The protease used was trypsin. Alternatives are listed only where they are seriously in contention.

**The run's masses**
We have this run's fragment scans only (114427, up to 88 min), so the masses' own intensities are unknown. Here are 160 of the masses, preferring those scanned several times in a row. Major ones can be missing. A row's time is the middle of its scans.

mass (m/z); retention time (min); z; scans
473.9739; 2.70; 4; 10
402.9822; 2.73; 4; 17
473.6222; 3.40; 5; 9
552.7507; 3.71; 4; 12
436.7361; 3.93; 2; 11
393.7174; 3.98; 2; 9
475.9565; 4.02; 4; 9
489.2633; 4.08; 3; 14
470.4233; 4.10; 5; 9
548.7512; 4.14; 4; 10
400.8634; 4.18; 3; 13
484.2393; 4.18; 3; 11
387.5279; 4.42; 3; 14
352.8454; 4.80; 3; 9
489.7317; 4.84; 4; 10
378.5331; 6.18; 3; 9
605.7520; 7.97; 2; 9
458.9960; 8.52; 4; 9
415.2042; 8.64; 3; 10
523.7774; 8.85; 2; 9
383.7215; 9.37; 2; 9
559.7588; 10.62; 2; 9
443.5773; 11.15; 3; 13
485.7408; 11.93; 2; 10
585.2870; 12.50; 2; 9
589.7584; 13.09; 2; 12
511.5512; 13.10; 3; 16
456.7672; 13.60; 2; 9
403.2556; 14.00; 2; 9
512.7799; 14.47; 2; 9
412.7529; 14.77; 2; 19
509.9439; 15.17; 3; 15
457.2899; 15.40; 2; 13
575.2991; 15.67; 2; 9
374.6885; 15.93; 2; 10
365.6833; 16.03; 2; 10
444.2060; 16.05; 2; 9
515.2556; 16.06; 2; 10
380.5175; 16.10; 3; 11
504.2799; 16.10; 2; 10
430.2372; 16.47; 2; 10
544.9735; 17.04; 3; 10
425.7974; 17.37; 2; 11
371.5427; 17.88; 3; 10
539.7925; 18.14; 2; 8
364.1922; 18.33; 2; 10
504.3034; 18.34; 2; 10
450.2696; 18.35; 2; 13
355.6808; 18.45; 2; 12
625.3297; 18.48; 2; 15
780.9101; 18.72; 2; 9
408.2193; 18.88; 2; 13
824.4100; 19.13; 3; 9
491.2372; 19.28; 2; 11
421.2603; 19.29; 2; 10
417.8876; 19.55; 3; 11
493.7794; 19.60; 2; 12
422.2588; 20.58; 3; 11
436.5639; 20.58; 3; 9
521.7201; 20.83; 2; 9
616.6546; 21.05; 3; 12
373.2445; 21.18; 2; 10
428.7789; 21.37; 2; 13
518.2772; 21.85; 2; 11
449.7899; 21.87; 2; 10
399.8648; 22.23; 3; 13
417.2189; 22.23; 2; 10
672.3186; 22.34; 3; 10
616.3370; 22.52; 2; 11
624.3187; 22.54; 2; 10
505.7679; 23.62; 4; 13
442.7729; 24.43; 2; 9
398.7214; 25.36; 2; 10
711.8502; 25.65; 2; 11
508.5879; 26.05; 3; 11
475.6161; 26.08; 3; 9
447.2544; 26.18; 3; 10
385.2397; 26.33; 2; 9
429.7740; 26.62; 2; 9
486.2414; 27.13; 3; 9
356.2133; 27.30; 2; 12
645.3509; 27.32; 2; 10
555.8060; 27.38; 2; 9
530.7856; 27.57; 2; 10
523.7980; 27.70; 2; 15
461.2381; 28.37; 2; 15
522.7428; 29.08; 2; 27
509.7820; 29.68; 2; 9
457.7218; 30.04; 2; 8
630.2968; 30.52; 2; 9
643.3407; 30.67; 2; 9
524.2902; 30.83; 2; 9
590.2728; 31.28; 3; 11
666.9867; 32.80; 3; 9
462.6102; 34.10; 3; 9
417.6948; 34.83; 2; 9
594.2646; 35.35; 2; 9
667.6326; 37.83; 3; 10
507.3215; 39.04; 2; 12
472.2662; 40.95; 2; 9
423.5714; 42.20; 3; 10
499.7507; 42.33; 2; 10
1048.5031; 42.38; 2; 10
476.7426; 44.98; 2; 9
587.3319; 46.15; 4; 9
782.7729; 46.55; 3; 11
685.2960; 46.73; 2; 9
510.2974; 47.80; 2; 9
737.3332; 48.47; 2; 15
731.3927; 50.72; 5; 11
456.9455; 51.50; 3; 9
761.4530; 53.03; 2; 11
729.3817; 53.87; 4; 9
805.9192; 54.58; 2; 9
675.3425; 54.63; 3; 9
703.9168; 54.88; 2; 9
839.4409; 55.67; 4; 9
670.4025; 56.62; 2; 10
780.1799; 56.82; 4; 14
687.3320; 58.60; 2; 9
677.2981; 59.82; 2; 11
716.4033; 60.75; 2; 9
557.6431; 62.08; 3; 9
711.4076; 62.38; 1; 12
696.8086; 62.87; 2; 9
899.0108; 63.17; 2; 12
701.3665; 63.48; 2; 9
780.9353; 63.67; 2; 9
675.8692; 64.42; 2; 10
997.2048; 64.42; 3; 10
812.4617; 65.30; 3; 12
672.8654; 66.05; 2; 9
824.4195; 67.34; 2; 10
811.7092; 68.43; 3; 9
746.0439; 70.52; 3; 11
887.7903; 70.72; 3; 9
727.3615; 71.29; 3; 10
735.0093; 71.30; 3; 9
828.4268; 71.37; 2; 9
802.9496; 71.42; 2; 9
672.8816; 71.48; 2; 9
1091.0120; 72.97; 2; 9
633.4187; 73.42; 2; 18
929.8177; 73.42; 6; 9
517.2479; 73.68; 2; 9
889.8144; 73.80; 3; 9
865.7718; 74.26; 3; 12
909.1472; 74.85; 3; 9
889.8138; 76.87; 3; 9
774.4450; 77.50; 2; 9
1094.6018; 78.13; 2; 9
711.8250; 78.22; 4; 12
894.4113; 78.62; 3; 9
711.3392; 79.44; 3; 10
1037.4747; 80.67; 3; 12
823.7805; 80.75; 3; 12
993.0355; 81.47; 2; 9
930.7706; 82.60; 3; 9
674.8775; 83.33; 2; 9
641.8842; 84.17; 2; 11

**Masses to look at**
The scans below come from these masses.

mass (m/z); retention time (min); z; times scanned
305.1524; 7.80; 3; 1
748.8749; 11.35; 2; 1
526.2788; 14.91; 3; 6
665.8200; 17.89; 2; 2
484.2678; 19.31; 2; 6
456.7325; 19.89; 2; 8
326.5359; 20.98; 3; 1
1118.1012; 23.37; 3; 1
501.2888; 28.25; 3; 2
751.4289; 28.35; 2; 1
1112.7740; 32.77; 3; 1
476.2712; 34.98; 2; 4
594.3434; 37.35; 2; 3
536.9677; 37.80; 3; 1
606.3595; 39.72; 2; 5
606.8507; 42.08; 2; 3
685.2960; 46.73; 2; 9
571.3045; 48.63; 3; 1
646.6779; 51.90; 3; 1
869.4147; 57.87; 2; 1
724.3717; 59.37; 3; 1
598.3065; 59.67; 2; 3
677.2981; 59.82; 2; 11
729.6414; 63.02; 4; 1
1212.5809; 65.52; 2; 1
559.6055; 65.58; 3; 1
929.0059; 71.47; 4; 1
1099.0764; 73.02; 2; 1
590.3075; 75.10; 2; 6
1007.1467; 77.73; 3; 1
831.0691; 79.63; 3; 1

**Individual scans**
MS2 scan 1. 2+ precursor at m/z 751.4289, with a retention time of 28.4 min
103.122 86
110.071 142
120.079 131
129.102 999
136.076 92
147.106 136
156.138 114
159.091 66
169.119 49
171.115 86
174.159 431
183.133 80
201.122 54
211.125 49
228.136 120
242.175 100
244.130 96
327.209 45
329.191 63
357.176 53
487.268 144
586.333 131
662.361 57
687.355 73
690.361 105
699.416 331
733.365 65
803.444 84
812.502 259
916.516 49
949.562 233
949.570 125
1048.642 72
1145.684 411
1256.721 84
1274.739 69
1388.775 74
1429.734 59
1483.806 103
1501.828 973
Annotated peaks:
m/z 110.071: Imm-H
m/z 228.136: b(2)
m/z 329.191: y(3)
m/z 357.176: b(3)
m/z 487.268: y(5)
m/z 586.333: y(6)
m/z 662.361: a(6)
m/z 690.361: b(6)
m/z 699.416: y(7)
m/z 803.444: b(7)
m/z 812.502: y(8)
m/z 916.516: b(8)
m/z 949.562: y(9)
m/z 1048.642: y(10)
m/z 1145.684: y(11)
m/z 1256.721: y(12)-H2O
m/z 1274.739: y(12)
m/z 1388.775: y(13)
Shortlist:
1. LNEPVHILVGTPGR (prob. 99%)

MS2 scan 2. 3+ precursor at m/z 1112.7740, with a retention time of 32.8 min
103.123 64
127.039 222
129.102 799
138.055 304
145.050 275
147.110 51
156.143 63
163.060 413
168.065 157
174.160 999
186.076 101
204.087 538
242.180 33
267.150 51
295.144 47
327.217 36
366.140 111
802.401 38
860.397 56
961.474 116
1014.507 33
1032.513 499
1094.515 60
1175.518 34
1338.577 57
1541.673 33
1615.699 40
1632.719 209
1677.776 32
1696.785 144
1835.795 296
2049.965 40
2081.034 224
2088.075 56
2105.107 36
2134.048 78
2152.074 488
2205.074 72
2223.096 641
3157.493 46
Annotated peaks:
m/z 129.102: y(1)-H2O
m/z 138.055: oxonium HexNAc fragment
m/z 147.110: y(1)
m/z 168.065: oxonium HexNAc-2H2O
m/z 186.076: oxonium HexNAc-H2O
m/z 204.087: oxonium HexNAc
m/z 267.150: a(2)
m/z 295.144: b(2)
m/z 366.140: oxonium HexHexNAc
m/z 860.397: y(7)
m/z 1175.518: y(10)
m/z 1338.577: y(11)
m/z 1632.719: Y0
m/z 1835.795: Y1
Shortlist:
1. FFYSNN(HexNAc2Hex8)GSQFYMK picked at isotope +1 (prob. 90%)

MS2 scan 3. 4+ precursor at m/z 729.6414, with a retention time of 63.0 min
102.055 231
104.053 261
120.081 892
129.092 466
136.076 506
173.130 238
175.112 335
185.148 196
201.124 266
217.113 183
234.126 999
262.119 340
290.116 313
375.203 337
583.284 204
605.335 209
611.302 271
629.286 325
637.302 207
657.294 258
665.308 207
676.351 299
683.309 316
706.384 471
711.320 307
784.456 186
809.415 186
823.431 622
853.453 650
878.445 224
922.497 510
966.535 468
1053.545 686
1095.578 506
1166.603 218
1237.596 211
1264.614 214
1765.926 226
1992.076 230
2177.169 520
Annotated peaks:
m/z 102.055: Imm-E
m/z 120.081: Imm-F
m/z 136.076: Imm-Y
m/z 173.130: internal LS-CO
m/z 201.124: internal LS
m/z 234.126: a(2)
m/z 262.119: b(2)
m/z 375.203: b(3)
m/z 605.335: y(5)
m/z 706.384: y(6)
m/z 853.453: y(7)
m/z 966.535: y(8)
m/z 1095.578: y(9)
m/z 1765.926: y(15)
m/z 1992.076: y(17)
m/z 2177.169: y(19)
Shortlist:
1. NFLSLYGQLLNKNSNIELFTTNSKR picked at isotope +1 (prob. 85%)
2. something unlisted (prob. 15%)

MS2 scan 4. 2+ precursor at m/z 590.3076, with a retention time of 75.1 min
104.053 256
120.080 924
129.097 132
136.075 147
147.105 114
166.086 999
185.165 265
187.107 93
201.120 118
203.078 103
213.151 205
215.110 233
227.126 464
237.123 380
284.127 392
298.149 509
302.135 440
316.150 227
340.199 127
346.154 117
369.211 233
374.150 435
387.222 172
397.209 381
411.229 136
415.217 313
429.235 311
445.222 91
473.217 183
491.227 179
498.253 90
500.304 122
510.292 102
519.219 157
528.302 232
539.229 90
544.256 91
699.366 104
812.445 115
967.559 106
Annotated peaks:
m/z 104.053: Imm-M
m/z 120.080: Imm-F
m/z 166.086: y(1)
m/z 187.107: a(2)
m/z 237.123: y(2)
m/z 284.127: b(3)-H2O
m/z 302.135: b(3)
m/z 316.150: internal DSI
m/z 387.222: a(4)
m/z 397.209: b(4)-H2O
m/z 415.217: b(4)
m/z 429.235: internal DSII
m/z 500.304: a(5)
m/z 510.292: b(5)-H2O
m/z 528.302: b(5)
m/z 539.229: y(6)
m/z 812.445: b(9)
Shortlist:
1. VDSIIIGGGMAF (prob. 50%)
2. VDSLIIGGGMAF (prob. 50%)

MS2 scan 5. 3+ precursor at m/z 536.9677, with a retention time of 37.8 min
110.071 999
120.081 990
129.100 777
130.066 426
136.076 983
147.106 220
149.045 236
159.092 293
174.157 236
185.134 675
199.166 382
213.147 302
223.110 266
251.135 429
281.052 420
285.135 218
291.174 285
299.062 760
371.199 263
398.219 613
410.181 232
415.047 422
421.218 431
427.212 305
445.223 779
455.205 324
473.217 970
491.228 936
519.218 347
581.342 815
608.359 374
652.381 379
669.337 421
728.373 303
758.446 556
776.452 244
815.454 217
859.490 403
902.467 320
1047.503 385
Annotated peaks:
m/z 110.071: Imm-H
m/z 120.081: Imm-F
m/z 136.076: Imm-Y
m/z 291.174: y(5)++
m/z 371.199: y(3)
m/z 398.219: b(3)
m/z 581.342: y(5)
m/z 608.359: b(5)
m/z 652.381: y(6)
m/z 776.452: b(7)-H2O
m/z 815.454: y(7)
m/z 902.467: y(8)
Shortlist:
1. IHFPLVSYAPIHSK (prob. 99%)

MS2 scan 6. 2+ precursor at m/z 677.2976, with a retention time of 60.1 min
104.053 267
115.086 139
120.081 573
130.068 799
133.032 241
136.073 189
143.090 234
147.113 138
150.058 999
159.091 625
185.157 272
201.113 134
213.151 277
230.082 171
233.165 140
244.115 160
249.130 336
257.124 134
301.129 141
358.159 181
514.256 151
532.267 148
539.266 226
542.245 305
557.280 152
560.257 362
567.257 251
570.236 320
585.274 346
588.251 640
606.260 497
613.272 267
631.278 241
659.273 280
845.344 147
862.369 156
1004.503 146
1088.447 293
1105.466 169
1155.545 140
Annotated peaks:
m/z 104.053: Imm-M
m/z 115.086: a(2)
m/z 120.081: Imm-F
m/z 150.058: y(1)
m/z 159.091: Imm-W
m/z 249.130: y(2)
m/z 257.124: b(3)
m/z 301.129: internal NW
m/z 606.260: b(6)
m/z 659.273: b(7)-H2O
m/z 845.344: b(9)-NH3
m/z 862.369: b(9)
m/z 1088.447: b(11)-NH3
m/z 1105.466: b(11)
Shortlist:
1. AANDSFAANWGVM (prob. 75%)
2. something unlisted (prob. 25%)

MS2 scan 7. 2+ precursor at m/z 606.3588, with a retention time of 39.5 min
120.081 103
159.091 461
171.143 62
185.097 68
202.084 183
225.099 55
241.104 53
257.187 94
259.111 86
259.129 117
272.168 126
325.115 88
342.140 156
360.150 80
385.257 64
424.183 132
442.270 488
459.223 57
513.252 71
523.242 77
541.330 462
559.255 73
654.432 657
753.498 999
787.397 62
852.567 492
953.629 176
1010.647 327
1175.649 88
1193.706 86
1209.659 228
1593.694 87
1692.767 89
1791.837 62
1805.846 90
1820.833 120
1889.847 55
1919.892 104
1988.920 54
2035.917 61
Annotated peaks:
m/z 202.084: b(2)
m/z 272.168: y(2)
m/z 342.140: b(4)-H2O
m/z 360.150: b(4)
m/z 385.257: y(3)
m/z 442.270: y(4)
m/z 459.223: b(5)
m/z 654.432: y(6)
m/z 753.498: y(7)
m/z 852.567: y(8)
m/z 953.629: y(9)
m/z 1010.647: y(10)
Shortlist:
1. SNGTVVLVGLPR (prob. 99%)

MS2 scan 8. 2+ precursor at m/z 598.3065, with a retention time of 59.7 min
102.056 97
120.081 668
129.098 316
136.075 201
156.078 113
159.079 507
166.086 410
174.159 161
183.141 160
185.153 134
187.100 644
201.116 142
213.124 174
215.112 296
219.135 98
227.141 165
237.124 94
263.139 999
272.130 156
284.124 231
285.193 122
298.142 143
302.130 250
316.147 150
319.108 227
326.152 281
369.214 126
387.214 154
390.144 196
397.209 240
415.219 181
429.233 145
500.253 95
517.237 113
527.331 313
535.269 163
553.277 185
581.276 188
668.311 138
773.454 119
Annotated peaks:
m/z 120.081: Imm-F
m/z 166.086: y(1)
m/z 237.124: y(2)
m/z 284.124: b(3)-H2O
m/z 302.130: b(3)
m/z 319.108: internal GGGM(ox)
m/z 397.209: b(4)-H2O
m/z 415.219: b(4)
m/z 429.233: internal DSII
m/z 668.311: y(7)
Shortlist:
1. VDSIIIGGGM(ox)AF (prob. 40%)
2. VDSLIIGGGM(ox)AF (prob. 40%)
3. something unlisted (prob. 20%)

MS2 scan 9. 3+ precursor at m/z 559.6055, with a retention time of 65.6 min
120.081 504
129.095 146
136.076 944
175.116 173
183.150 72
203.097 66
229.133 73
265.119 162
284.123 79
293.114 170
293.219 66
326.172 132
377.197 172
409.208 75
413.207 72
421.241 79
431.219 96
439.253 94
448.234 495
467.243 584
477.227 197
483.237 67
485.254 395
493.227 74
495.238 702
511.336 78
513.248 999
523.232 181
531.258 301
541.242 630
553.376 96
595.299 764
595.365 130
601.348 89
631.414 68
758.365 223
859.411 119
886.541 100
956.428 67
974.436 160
Annotated peaks:
m/z 120.081: Imm-F
m/z 136.076: Imm-Y
m/z 175.116: y(1)
m/z 229.133: y(2)-NH3
m/z 265.119: a(2)
m/z 293.114: b(2)
m/z 326.172: internal PLD
m/z 377.197: y(3)
m/z 448.234: y(4)
m/z 493.227: b(4)
m/z 595.299: y(5)
m/z 758.365: y(6)
m/z 859.411: y(7)
m/z 956.428: y(8)-H2O
m/z 974.436: y(8)
Shortlist:
1. YELSPLDTYFAMAR (prob. 99%)

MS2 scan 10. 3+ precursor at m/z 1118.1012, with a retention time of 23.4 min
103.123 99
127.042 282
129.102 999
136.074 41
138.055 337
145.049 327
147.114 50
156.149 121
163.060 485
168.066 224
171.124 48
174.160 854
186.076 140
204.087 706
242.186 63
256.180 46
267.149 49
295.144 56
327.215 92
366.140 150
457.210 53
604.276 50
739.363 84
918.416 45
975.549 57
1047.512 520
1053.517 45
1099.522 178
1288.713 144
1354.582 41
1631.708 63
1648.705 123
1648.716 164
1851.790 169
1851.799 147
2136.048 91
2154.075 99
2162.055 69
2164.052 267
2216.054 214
Annotated peaks:
m/z 129.102: y(1)-H2O
m/z 136.074: Imm-Y
m/z 138.055: oxonium HexNAc fragment
m/z 147.114: y(1)
m/z 168.066: oxonium HexNAc-2H2O
m/z 186.076: oxonium HexNAc-H2O
m/z 204.087: oxonium HexNAc
m/z 267.149: a(2)
m/z 295.144: b(2)
m/z 366.140: oxonium HexHexNAc
m/z 457.210: y(3)
m/z 604.276: y(4)
m/z 1354.582: y(11)
m/z 1648.705: Y0
m/z 1851.790: Y1
Shortlist:
1. FFYSNN(HexNAc2Hex8)GSQFYM(ox)K picked at isotope +1 (prob. 90%)

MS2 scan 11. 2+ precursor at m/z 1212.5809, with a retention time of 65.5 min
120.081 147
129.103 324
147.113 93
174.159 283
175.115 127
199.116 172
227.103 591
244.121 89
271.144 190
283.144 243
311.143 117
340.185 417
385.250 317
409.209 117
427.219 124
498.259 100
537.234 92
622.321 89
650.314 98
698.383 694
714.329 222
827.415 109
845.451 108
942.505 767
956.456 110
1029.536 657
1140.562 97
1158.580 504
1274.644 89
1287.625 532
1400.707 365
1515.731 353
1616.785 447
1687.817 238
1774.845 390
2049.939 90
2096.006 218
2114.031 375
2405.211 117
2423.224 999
Annotated peaks:
m/z 120.081: Imm-F
m/z 227.103: internal PE
m/z 283.144: a(2)
m/z 340.185: internal PEL
m/z 427.219: internal PELS
m/z 498.259: internal PELSA
m/z 537.234: b(4)
m/z 622.321: a(5)
m/z 650.314: b(5)
m/z 698.383: y(6)
m/z 845.451: y(7)
m/z 942.505: y(8)
m/z 1029.536: y(9)
m/z 1140.562: y(10)-H2O
m/z 1158.580: y(10)
m/z 1287.625: y(11)
m/z 1400.707: y(12)
m/z 1515.731: y(13)
m/z 1616.785: y(14)
m/z 1687.817: y(15)
m/z 1774.845: y(16)
m/z 2096.006: y(19)-H2O
m/z 2114.031: y(19)
Shortlist:
1. YFPELSATDLEESPFPSEPLR (prob. 99%)

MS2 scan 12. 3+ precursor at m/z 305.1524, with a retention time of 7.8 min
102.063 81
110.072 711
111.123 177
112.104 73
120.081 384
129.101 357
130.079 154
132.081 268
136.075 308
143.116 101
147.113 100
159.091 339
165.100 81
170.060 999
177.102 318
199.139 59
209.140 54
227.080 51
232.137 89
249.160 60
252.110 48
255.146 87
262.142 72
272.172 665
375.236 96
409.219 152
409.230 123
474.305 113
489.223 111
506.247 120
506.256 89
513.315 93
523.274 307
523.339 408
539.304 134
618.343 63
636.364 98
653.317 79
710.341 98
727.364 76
Annotated peaks:
m/z 110.072: Imm-H
m/z 120.081: Imm-F
m/z 159.091: Imm-W
m/z 255.146: y(2)-NH3
m/z 262.142: y(4)++
m/z 272.172: y(2)
m/z 409.230: y(3)
m/z 506.247: y(4)-NH3
m/z 523.274: y(4)
m/z 653.317: y(5)-NH3
m/z 710.341: y(6)-NH3
m/z 727.364: y(6)
Shortlist:
1. WGFNHPR (prob. 99%)

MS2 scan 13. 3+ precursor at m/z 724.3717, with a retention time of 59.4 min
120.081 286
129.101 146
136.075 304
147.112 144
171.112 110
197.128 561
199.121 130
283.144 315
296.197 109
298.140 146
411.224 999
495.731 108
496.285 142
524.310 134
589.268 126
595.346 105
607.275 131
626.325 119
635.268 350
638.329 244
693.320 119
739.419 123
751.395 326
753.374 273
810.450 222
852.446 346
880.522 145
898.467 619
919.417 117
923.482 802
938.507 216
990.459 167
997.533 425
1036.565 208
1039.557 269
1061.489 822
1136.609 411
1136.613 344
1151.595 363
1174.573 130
Annotated peaks:
m/z 120.081: Imm-F
m/z 129.101: y(1)-H2O
m/z 136.075: Imm-Y
m/z 147.112: y(1)
m/z 298.140: internal PEA
m/z 495.731: b(9)++
m/z 693.320: b(6)
m/z 751.395: y(6)
m/z 852.446: y(15)-H2O++
m/z 898.467: y(7)
m/z 919.417: b(8)
m/z 990.459: b(9)
m/z 997.533: y(8)
m/z 1061.489: b(10)
m/z 1174.573: b(11)
Shortlist:
1. STNFKDPEAAIVFINDYVK (prob. 90%)

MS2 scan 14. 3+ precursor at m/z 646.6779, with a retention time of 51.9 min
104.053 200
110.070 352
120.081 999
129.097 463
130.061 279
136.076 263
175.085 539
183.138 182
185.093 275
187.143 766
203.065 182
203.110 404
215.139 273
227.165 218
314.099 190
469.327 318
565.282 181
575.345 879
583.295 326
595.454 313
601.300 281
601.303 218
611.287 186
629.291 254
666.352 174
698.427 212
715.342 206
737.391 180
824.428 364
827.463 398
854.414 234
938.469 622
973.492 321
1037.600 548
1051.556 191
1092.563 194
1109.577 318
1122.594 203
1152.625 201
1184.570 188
Annotated peaks:
m/z 110.070: Imm-H
m/z 187.143: a(2)
m/z 215.139: b(2)
m/z 698.427: y(6)
m/z 827.463: y(7)
m/z 1037.600: y(9)
m/z 1152.625: y(10)
Shortlist:
1. TLAENSGLDPIETLSHLK (prob. 90%)

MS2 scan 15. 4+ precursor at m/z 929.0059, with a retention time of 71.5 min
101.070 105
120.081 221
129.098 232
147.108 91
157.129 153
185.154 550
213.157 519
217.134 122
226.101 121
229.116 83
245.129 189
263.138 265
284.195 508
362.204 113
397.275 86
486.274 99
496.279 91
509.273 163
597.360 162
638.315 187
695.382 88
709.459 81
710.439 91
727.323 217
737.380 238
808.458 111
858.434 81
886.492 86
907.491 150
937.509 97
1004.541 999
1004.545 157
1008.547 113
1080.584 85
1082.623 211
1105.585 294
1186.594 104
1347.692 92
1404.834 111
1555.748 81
Annotated peaks:
m/z 101.070: Imm-Q
m/z 120.081: Imm-F
m/z 213.157: b(2)
m/z 217.134: internal PF-CO
m/z 229.116: internal VE
m/z 245.129: internal PF
m/z 284.195: b(3)
m/z 362.204: y(3)
m/z 397.275: b(4)
m/z 486.274: internal PFLQ
m/z 496.279: internal PGIVE
m/z 509.273: y(4)
m/z 597.360: b(6)
m/z 638.315: y(5)
m/z 710.439: b(7)
m/z 737.380: y(6)
m/z 907.491: y(8)
m/z 1004.541: y(9)
m/z 1105.585: y(10)
m/z 1347.692: y(12)
m/z 1404.834: b(13)
Shortlist:
1. VLAIAEIKPQVNQIEFSPFLQNQTPGIVEFSQK (prob. 90%)

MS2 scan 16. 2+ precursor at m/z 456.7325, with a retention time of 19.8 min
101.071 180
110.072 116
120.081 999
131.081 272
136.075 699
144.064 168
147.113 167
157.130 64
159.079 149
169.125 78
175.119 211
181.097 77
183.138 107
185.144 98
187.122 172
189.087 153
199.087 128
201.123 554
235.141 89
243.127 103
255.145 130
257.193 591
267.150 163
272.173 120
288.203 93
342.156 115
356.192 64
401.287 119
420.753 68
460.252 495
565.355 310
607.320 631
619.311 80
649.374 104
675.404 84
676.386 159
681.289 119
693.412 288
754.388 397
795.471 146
Annotated peaks:
m/z 120.081: Imm-F
m/z 131.081: a(2)
m/z 159.079: b(2)
m/z 175.119: y(1)
m/z 255.145: y(2)-NH3
m/z 272.173: y(2)
m/z 356.192: y(3)-NH3
m/z 460.252: y(4)
m/z 607.320: y(5)
m/z 754.388: y(6)
Shortlist:
1. SAFFSTPR (prob. 99%)

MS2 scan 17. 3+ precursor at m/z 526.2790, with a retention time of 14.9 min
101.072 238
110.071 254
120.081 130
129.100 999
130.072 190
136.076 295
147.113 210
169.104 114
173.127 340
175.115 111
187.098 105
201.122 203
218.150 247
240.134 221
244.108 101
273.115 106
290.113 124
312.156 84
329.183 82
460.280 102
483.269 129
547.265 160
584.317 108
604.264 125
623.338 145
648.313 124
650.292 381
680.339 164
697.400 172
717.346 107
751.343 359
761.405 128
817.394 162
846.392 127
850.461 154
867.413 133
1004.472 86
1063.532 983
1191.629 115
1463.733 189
Annotated peaks:
m/z 101.072: Imm-Q
m/z 136.076: Imm-Y
m/z 147.113: y(1)
m/z 173.127: a(2)
m/z 201.122: b(2)
m/z 218.150: y(2)
m/z 240.134: b(3)-H2O
m/z 312.156: internal PVD
m/z 329.183: y(3)-H2O
m/z 460.280: y(4)
m/z 604.264: internal PVDEY
m/z 623.338: y(5)
m/z 680.339: b(12)++
m/z 717.346: internal PVDEYL
m/z 867.413: y(7)
m/z 1063.532: y(9)
m/z 1191.629: y(10)
m/z 1463.733: y(13)
Shortlist:
1. LSGQKPVDEYLEAK (prob. 99%)

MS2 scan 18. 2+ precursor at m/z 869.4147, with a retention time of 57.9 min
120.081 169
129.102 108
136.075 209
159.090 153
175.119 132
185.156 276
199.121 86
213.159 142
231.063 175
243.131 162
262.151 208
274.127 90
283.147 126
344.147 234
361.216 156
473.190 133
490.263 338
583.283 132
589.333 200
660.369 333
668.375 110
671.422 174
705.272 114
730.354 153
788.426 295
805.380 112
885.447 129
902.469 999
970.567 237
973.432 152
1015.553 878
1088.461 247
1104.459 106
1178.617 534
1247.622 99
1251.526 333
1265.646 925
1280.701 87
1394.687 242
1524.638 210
Annotated peaks:
m/z 136.075: Imm-Y
m/z 175.119: y(1)
m/z 231.063: b(2)
m/z 262.151: y(2)
m/z 344.147: b(3)
m/z 361.216: y(3)
m/z 473.190: b(4)
m/z 490.263: y(4)
m/z 589.333: y(5)
m/z 660.369: y(6)
m/z 705.272: b(6)-H2O
m/z 788.426: y(7)
m/z 885.447: y(8)-NH3
m/z 902.469: y(8)
m/z 1015.553: y(9)
m/z 1178.617: y(10)
m/z 1265.646: y(11)
m/z 1394.687: y(12)
Shortlist:
1. DDLESYLNQAVEVSR (prob. 99%)

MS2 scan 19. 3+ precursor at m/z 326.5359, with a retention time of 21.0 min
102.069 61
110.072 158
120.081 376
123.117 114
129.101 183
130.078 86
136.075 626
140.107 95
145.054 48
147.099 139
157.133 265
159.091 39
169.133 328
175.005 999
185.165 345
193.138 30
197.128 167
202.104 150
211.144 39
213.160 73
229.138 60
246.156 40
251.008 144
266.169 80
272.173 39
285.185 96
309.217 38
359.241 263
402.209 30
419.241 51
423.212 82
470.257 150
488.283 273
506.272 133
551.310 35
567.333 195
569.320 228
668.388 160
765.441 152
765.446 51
Annotated peaks:
m/z 110.072: Imm-H
m/z 129.101: y(1)-H2O
m/z 159.091: Imm-W
m/z 185.165: a(2)
m/z 213.160: b(2)
m/z 551.310: y(4)-H2O
m/z 569.320: y(4)
m/z 668.388: y(5)
m/z 765.441: y(6)
Shortlist:
1. VLPVVWHK (prob. 98%)

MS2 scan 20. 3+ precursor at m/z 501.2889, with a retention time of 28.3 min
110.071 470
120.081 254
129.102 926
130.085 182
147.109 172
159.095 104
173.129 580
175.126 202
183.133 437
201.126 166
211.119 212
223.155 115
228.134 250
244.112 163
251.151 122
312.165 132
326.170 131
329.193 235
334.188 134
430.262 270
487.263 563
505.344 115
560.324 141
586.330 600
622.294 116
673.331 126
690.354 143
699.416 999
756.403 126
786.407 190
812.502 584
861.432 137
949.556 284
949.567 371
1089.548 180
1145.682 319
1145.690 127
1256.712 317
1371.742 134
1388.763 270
Same neutral mass as scan 1, at another charge and at about the same time. Recurring here: that scan's y(3), y(5), y(6), y(7), y(8), y(9), y(11) and y(13).
Annotated peaks:
m/z 110.071: Imm-H
m/z 223.155: internal HI-CO
m/z 228.134: b(2)
m/z 251.151: internal HI
m/z 312.165: y(3)-NH3
m/z 326.170: internal EPV
m/z 329.193: y(3)
m/z 334.188: internal PVH
m/z 487.263: y(5)
m/z 586.330: y(6)
m/z 673.331: b(6)-NH3
m/z 690.354: b(6)
m/z 699.416: y(7)
m/z 786.407: b(7)-NH3
m/z 812.502: y(8)
m/z 949.556: y(9)
m/z 1145.682: y(11)
m/z 1256.712: y(12)-H2O
m/z 1371.742: y(13)-NH3
m/z 1388.763: y(13)
Shortlist:
1. LNEPVHILVGTPGR (prob. 99%)

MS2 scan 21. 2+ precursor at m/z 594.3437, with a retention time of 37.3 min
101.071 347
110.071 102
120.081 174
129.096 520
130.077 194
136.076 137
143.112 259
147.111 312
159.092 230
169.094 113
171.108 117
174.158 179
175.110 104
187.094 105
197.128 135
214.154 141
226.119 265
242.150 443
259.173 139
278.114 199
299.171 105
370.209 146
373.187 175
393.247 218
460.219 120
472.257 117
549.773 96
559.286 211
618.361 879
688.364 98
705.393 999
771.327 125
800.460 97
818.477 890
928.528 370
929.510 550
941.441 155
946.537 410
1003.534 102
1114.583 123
Annotated peaks:
m/z 101.071: Imm-Q
m/z 147.111: y(1)
m/z 214.154: a(2)
m/z 242.150: b(2)
m/z 370.209: b(3)
m/z 688.364: y(6)-NH3
m/z 705.393: y(6)
m/z 800.460: y(7)-H2O
m/z 818.477: y(7)
m/z 928.528: y(8)-H2O
m/z 929.510: y(8)-NH3
m/z 946.537: y(8)
Shortlist:
1. IQQLAEMVKK (prob. 75%)
2. something unlisted (prob. 25%)

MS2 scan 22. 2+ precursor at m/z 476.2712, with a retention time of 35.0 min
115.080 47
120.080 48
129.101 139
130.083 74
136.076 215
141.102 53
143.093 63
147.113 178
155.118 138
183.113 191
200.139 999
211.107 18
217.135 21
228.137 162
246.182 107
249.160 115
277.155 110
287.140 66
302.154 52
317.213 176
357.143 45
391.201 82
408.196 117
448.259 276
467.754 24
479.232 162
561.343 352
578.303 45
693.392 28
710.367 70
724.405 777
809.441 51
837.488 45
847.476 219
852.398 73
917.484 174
Annotated peaks:
m/z 129.101: y(1)-H2O
m/z 136.076: Imm-Y
m/z 147.113: y(1)
m/z 200.139: a(2)
m/z 211.107: b(2)-NH3
m/z 228.137: b(2)
m/z 246.182: y(2)
m/z 249.160: internal LY-CO
m/z 277.155: internal LY
m/z 302.154: internal MAV
m/z 317.213: y(3)
m/z 391.201: b(3)
m/z 408.196: internal YIM
m/z 448.259: y(4)
m/z 467.754: precursor-NH3++
m/z 479.232: internal YIMA
m/z 561.343: y(5)
m/z 724.405: y(6)
m/z 837.488: y(7)
Shortlist:
1. NLYIMAVK (prob. 99%)

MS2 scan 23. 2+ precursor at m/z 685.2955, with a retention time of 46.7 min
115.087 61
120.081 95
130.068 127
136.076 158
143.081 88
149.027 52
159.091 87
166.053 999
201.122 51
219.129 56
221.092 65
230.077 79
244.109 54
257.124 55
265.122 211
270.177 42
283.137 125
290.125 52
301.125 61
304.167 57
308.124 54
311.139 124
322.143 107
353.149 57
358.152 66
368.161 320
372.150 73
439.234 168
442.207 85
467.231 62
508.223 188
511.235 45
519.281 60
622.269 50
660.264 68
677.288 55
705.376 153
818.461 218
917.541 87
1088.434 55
Annotated peaks:
m/z 115.087: a(2)
m/z 120.081: Imm-F
m/z 143.081: b(2)
m/z 159.091: Imm-W
m/z 166.053: y(1)
m/z 201.122: y(2)-CH4SO
m/z 230.077: internal ND
m/z 244.109: internal WG
m/z 257.124: b(3)
m/z 265.122: y(2)
m/z 322.143: y(3)
m/z 358.152: internal NWG
m/z 372.150: b(4)
m/z 508.223: y(4)
m/z 622.269: y(5)
m/z 660.264: b(7)-NH3
m/z 677.288: b(7)
m/z 1088.434: b(11)-NH3
Shortlist:
1. AANDSFAANWGVM(ox) (prob. 99%)

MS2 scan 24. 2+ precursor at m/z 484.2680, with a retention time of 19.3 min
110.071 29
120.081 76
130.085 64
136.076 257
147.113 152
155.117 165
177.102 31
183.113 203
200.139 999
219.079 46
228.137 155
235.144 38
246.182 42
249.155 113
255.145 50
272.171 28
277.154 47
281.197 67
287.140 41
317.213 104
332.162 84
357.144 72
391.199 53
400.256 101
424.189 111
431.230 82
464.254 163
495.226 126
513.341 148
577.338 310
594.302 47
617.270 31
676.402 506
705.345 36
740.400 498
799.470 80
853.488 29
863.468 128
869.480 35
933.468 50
Against scan 22, this peptide measures about 15.99 Da heavier. The peaks in common include that scan's b(2), b(3), y(1), y(2) and y(3). Moved by the same mass: that scan's y(4) to 464.254, y(5) to 577.338, y(6) to 740.400, y(7) to 853.488.
Annotated peaks:
m/z 130.085: y(1)-NH3
m/z 136.076: Imm-Y
m/z 147.113: y(1)
m/z 200.139: a(2)
m/z 219.079: internal M(ox)A
m/z 228.137: b(2)
m/z 246.182: y(2)
m/z 277.154: internal LY
m/z 317.213: y(3)
m/z 332.162: internal IM(ox)A
m/z 391.199: b(3)
m/z 400.256: y(4)-CH4SO
m/z 424.189: internal YIM(ox)
m/z 431.230: internal IM(ox)AV
m/z 464.254: y(4)
m/z 495.226: internal YIM(ox)A
m/z 513.341: y(5)-CH4SO
m/z 577.338: y(5)
m/z 676.402: y(6)-CH4SO
m/z 740.400: y(6)
m/z 853.488: y(7)
Shortlist:
1. NLYIM(ox)AVK (prob. 99%)

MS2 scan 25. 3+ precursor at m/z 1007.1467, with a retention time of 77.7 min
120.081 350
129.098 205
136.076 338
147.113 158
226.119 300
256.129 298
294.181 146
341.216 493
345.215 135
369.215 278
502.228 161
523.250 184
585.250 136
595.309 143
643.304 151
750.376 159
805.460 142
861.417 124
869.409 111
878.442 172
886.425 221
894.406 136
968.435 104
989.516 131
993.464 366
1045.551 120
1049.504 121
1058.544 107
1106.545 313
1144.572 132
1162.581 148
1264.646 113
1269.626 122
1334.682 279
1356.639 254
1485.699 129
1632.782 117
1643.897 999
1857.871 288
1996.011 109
Annotated peaks:
m/z 120.081: Imm-F
m/z 136.076: Imm-Y
m/z 147.113: y(1)
m/z 226.119: internal PQ
m/z 294.181: y(2)
m/z 502.228: internal PQFE
m/z 523.250: y(4)
m/z 643.304: b(6)
m/z 750.376: y(6)
m/z 861.417: y(7)-NH3
m/z 869.409: b(9)-NH3
m/z 878.442: y(7)
m/z 886.425: b(9)
m/z 993.464: y(8)
m/z 1049.504: b(10)
m/z 1106.545: y(9)
m/z 1144.572: b(11)-H2O
m/z 1162.581: b(11)
m/z 1269.626: y(10)
m/z 1356.639: y(11)
m/z 1485.699: y(12)
m/z 1632.782: y(13)
m/z 1857.871: y(15)
Shortlist:
1. ATQENVSGVYLPQFESYIDQNINDFK (prob. 99%)

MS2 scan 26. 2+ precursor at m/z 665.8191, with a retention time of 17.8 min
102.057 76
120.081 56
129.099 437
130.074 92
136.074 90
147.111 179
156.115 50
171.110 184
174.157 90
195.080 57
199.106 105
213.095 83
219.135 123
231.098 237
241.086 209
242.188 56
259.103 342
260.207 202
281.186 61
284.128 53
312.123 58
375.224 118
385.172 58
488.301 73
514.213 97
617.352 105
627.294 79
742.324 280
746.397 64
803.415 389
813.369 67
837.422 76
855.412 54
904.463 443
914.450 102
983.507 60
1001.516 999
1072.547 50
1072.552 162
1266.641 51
Annotated peaks:
m/z 102.057: a(1)
m/z 147.111: y(1)
m/z 199.106: internal PT
m/z 231.098: a(2)
m/z 242.188: y(2)-H2O
m/z 375.224: y(3)
m/z 385.172: internal PTGE
m/z 514.213: internal PTGEE
m/z 617.352: y(5)
m/z 746.397: y(6)
m/z 803.415: y(7)
m/z 904.463: y(8)
m/z 983.507: y(9)-H2O
m/z 1001.516: y(9)
m/z 1072.552: y(10)
Shortlist:
1. EEAPTGEEIDLK (prob. 99%)

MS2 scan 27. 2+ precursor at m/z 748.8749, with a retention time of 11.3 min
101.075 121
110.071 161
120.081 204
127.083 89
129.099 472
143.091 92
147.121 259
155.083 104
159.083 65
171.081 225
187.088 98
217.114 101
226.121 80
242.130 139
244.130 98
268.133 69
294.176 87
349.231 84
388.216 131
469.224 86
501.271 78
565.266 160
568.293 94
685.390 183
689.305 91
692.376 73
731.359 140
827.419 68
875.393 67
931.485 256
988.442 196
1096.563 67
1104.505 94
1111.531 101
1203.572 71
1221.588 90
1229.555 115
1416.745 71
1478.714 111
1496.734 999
Annotated peaks:
m/z 120.081: Imm-F
m/z 294.176: y(2)
m/z 692.376: y(7)
m/z 1104.505: b(11)
m/z 1203.572: b(12)
m/z 1221.588: y(12)
Shortlist:
1. KFDTNAQGGANVFK (prob. 90%)

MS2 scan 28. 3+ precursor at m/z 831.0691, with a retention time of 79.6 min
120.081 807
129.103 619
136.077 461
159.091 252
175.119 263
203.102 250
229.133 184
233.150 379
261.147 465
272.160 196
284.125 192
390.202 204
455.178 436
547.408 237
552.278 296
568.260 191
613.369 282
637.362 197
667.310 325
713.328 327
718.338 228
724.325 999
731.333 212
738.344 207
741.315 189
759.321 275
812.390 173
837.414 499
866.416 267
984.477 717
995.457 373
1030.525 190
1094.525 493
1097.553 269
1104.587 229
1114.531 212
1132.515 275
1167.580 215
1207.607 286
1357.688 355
Annotated peaks:
m/z 120.081: Imm-F
m/z 136.077: Imm-Y
m/z 175.119: y(1)
m/z 390.202: b(3)
m/z 552.278: y(4)
m/z 667.310: y(5)
m/z 718.338: b(7)
m/z 724.325: y(6)
m/z 837.414: y(7)
m/z 984.477: y(8)
m/z 1097.553: y(9)
m/z 1132.515: b(11)
m/z 1357.688: y(11)
Shortlist:
1. LFEVGGDPSETPYLFLGDYVDR picked at isotope +2 (prob. 90%)

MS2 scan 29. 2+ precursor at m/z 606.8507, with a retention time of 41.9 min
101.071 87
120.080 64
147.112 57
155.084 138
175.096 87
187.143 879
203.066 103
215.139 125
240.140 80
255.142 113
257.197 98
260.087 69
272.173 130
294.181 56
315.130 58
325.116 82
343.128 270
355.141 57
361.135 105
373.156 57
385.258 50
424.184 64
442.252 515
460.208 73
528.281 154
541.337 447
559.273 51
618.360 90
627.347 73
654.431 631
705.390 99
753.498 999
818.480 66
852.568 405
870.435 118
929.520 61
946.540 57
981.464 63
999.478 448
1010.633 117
Relative to scan 7, the neutral mass is about 0.98 Da heavier. Shared peaks include that scan's y(2), y(3), y(6), y(7), y(8) and y(10). Shifted by that mass: scan 7's b(2) to 203.066, b(4) to 361.135, b(5) to 460.208.
Annotated peaks:
m/z 203.066: b(2)
m/z 255.142: y(2)-NH3
m/z 260.087: b(3)
m/z 272.173: y(2)
m/z 343.128: b(4)-H2O
m/z 361.135: b(4)
m/z 385.258: y(3)
m/z 460.208: b(5)
m/z 559.273: b(6)
m/z 654.431: y(6)
m/z 753.498: y(7)
m/z 852.568: y(8)
m/z 1010.633: y(10)
Shortlist:
1. SN(deam)GTVVLVGLPR (prob. 98%)

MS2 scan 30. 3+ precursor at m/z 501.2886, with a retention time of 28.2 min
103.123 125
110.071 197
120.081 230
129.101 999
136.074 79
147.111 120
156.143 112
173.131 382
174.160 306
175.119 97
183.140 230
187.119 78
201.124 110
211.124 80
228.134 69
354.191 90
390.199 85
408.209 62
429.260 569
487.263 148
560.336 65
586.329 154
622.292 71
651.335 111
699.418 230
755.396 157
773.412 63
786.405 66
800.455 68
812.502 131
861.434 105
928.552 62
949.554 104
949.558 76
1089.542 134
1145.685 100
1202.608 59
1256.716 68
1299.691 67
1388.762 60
The same neutral mass as scan 1, at another charge and at about the same time. Shared peaks include that scan's b(2), y(5), y(6), y(7), y(8), y(9), y(11) and y(13).
Annotated peaks:
m/z 110.071: Imm-H
m/z 175.119: y(1)
m/z 228.134: b(2)
m/z 487.263: y(5)
m/z 586.329: y(6)
m/z 699.418: y(7)
m/z 786.405: b(7)-NH3
m/z 812.502: y(8)
m/z 949.558: y(9)
m/z 1145.685: y(11)
m/z 1256.716: y(12)-H2O
m/z 1388.762: y(13)
Shortlist:
1. LNEPVHILVGTPGR (prob. 99%)

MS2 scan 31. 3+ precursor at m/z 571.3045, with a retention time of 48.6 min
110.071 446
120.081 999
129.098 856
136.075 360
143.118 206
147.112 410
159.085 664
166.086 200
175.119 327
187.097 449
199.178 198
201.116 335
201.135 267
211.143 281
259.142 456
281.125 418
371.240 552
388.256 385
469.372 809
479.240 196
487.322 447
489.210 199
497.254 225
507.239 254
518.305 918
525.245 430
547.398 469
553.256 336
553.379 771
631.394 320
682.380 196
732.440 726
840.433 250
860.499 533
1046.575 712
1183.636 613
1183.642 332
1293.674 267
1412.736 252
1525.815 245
Annotated peaks:
m/z 110.071: Imm-H
m/z 120.081: Imm-F
m/z 175.119: y(1)
m/z 371.240: y(3)
m/z 518.305: y(4)
m/z 631.394: y(5)
m/z 732.440: y(6)
m/z 860.499: y(7)
m/z 1046.575: y(8)
m/z 1183.636: y(9)
m/z 1293.674: y(10)-H2O
m/z 1412.736: y(11)
m/z 1525.815: y(12)
Shortlist:
1. ADLTQHWQTIFPVR (prob. 99%)

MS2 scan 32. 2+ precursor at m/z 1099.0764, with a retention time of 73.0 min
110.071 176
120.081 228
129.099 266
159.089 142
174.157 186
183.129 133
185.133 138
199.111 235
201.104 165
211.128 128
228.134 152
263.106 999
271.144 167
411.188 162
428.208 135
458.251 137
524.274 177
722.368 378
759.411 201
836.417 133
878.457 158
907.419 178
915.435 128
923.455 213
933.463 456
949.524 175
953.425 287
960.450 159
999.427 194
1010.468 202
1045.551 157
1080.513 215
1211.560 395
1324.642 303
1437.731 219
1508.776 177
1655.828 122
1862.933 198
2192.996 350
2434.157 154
Annotated peaks:
m/z 120.081: Imm-F
m/z 228.134: b(2)
m/z 411.188: b(4)-NH3
m/z 428.208: b(4)
m/z 524.274: y(4)
m/z 722.368: y(6)
m/z 759.411: b(7)
m/z 836.417: y(7)
m/z 923.455: y(8)
m/z 1010.468: y(9)
m/z 1211.560: y(11)
m/z 1324.642: y(12)
m/z 1437.731: y(13)
m/z 1508.776: y(14)
m/z 1655.828: y(15)
Shortlist:
1. QVEALFALLNSSSNPTETFK picked at isotope +1 (prob. 90%)

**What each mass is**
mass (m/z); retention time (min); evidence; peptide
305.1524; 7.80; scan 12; WGFNHPR
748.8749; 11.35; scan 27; KFDTNAQGGANVFK
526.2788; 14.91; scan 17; LSGQKPVDEYLEAK
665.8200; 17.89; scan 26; EEAPTGEEIDLK
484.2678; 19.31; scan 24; NLYIM(ox)AVK
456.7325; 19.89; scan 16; SAFFSTPR
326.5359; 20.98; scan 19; VLPVVWHK
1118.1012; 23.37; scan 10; FFYSNN(HexNAc2Hex8)GSQFYM(ox)K picked at isotope +1
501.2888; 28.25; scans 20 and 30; LNEPVHILVGTPGR
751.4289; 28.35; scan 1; LNEPVHILVGTPGR
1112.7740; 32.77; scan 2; FFYSNN(HexNAc2Hex8)GSQFYMK picked at isotope +1
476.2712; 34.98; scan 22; NLYIMAVK
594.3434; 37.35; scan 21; IQQLAEMVKK (uncertain)
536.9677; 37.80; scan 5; IHFPLVSYAPIHSK
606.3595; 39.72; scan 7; SNGTVVLVGLPR
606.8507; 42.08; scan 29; SN(deam)GTVVLVGLPR
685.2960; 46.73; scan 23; AANDSFAANWGVM(ox)
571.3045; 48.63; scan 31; ADLTQHWQTIFPVR
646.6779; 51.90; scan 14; TLAENSGLDPIETLSHLK
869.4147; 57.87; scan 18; DDLESYLNQAVEVSR
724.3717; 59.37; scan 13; STNFKDPEAAIVFINDYVK
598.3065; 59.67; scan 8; VDSIIIGGGM(ox)AF (only a guess)
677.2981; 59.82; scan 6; AANDSFAANWGVM (uncertain)
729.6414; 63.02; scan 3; NFLSLYGQLLNKNSNIELFTTNSKR picked at isotope +1
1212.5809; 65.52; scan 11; YFPELSATDLEESPFPSEPLR
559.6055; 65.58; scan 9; YELSPLDTYFAMAR
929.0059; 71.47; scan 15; VLAIAEIKPQVNQIEFSPFLQNQTPGIVEFSQK
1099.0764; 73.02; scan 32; QVEALFALLNSSSNPTETFK picked at isotope +1
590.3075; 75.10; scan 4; VDSIIIGGGMAF (I or L uncertain)
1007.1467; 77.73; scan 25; ATQENVSGVYLPQFESYIDQNINDFK
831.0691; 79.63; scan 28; LFEVGGDPSETPYLFLGDYVDR picked at isotope +2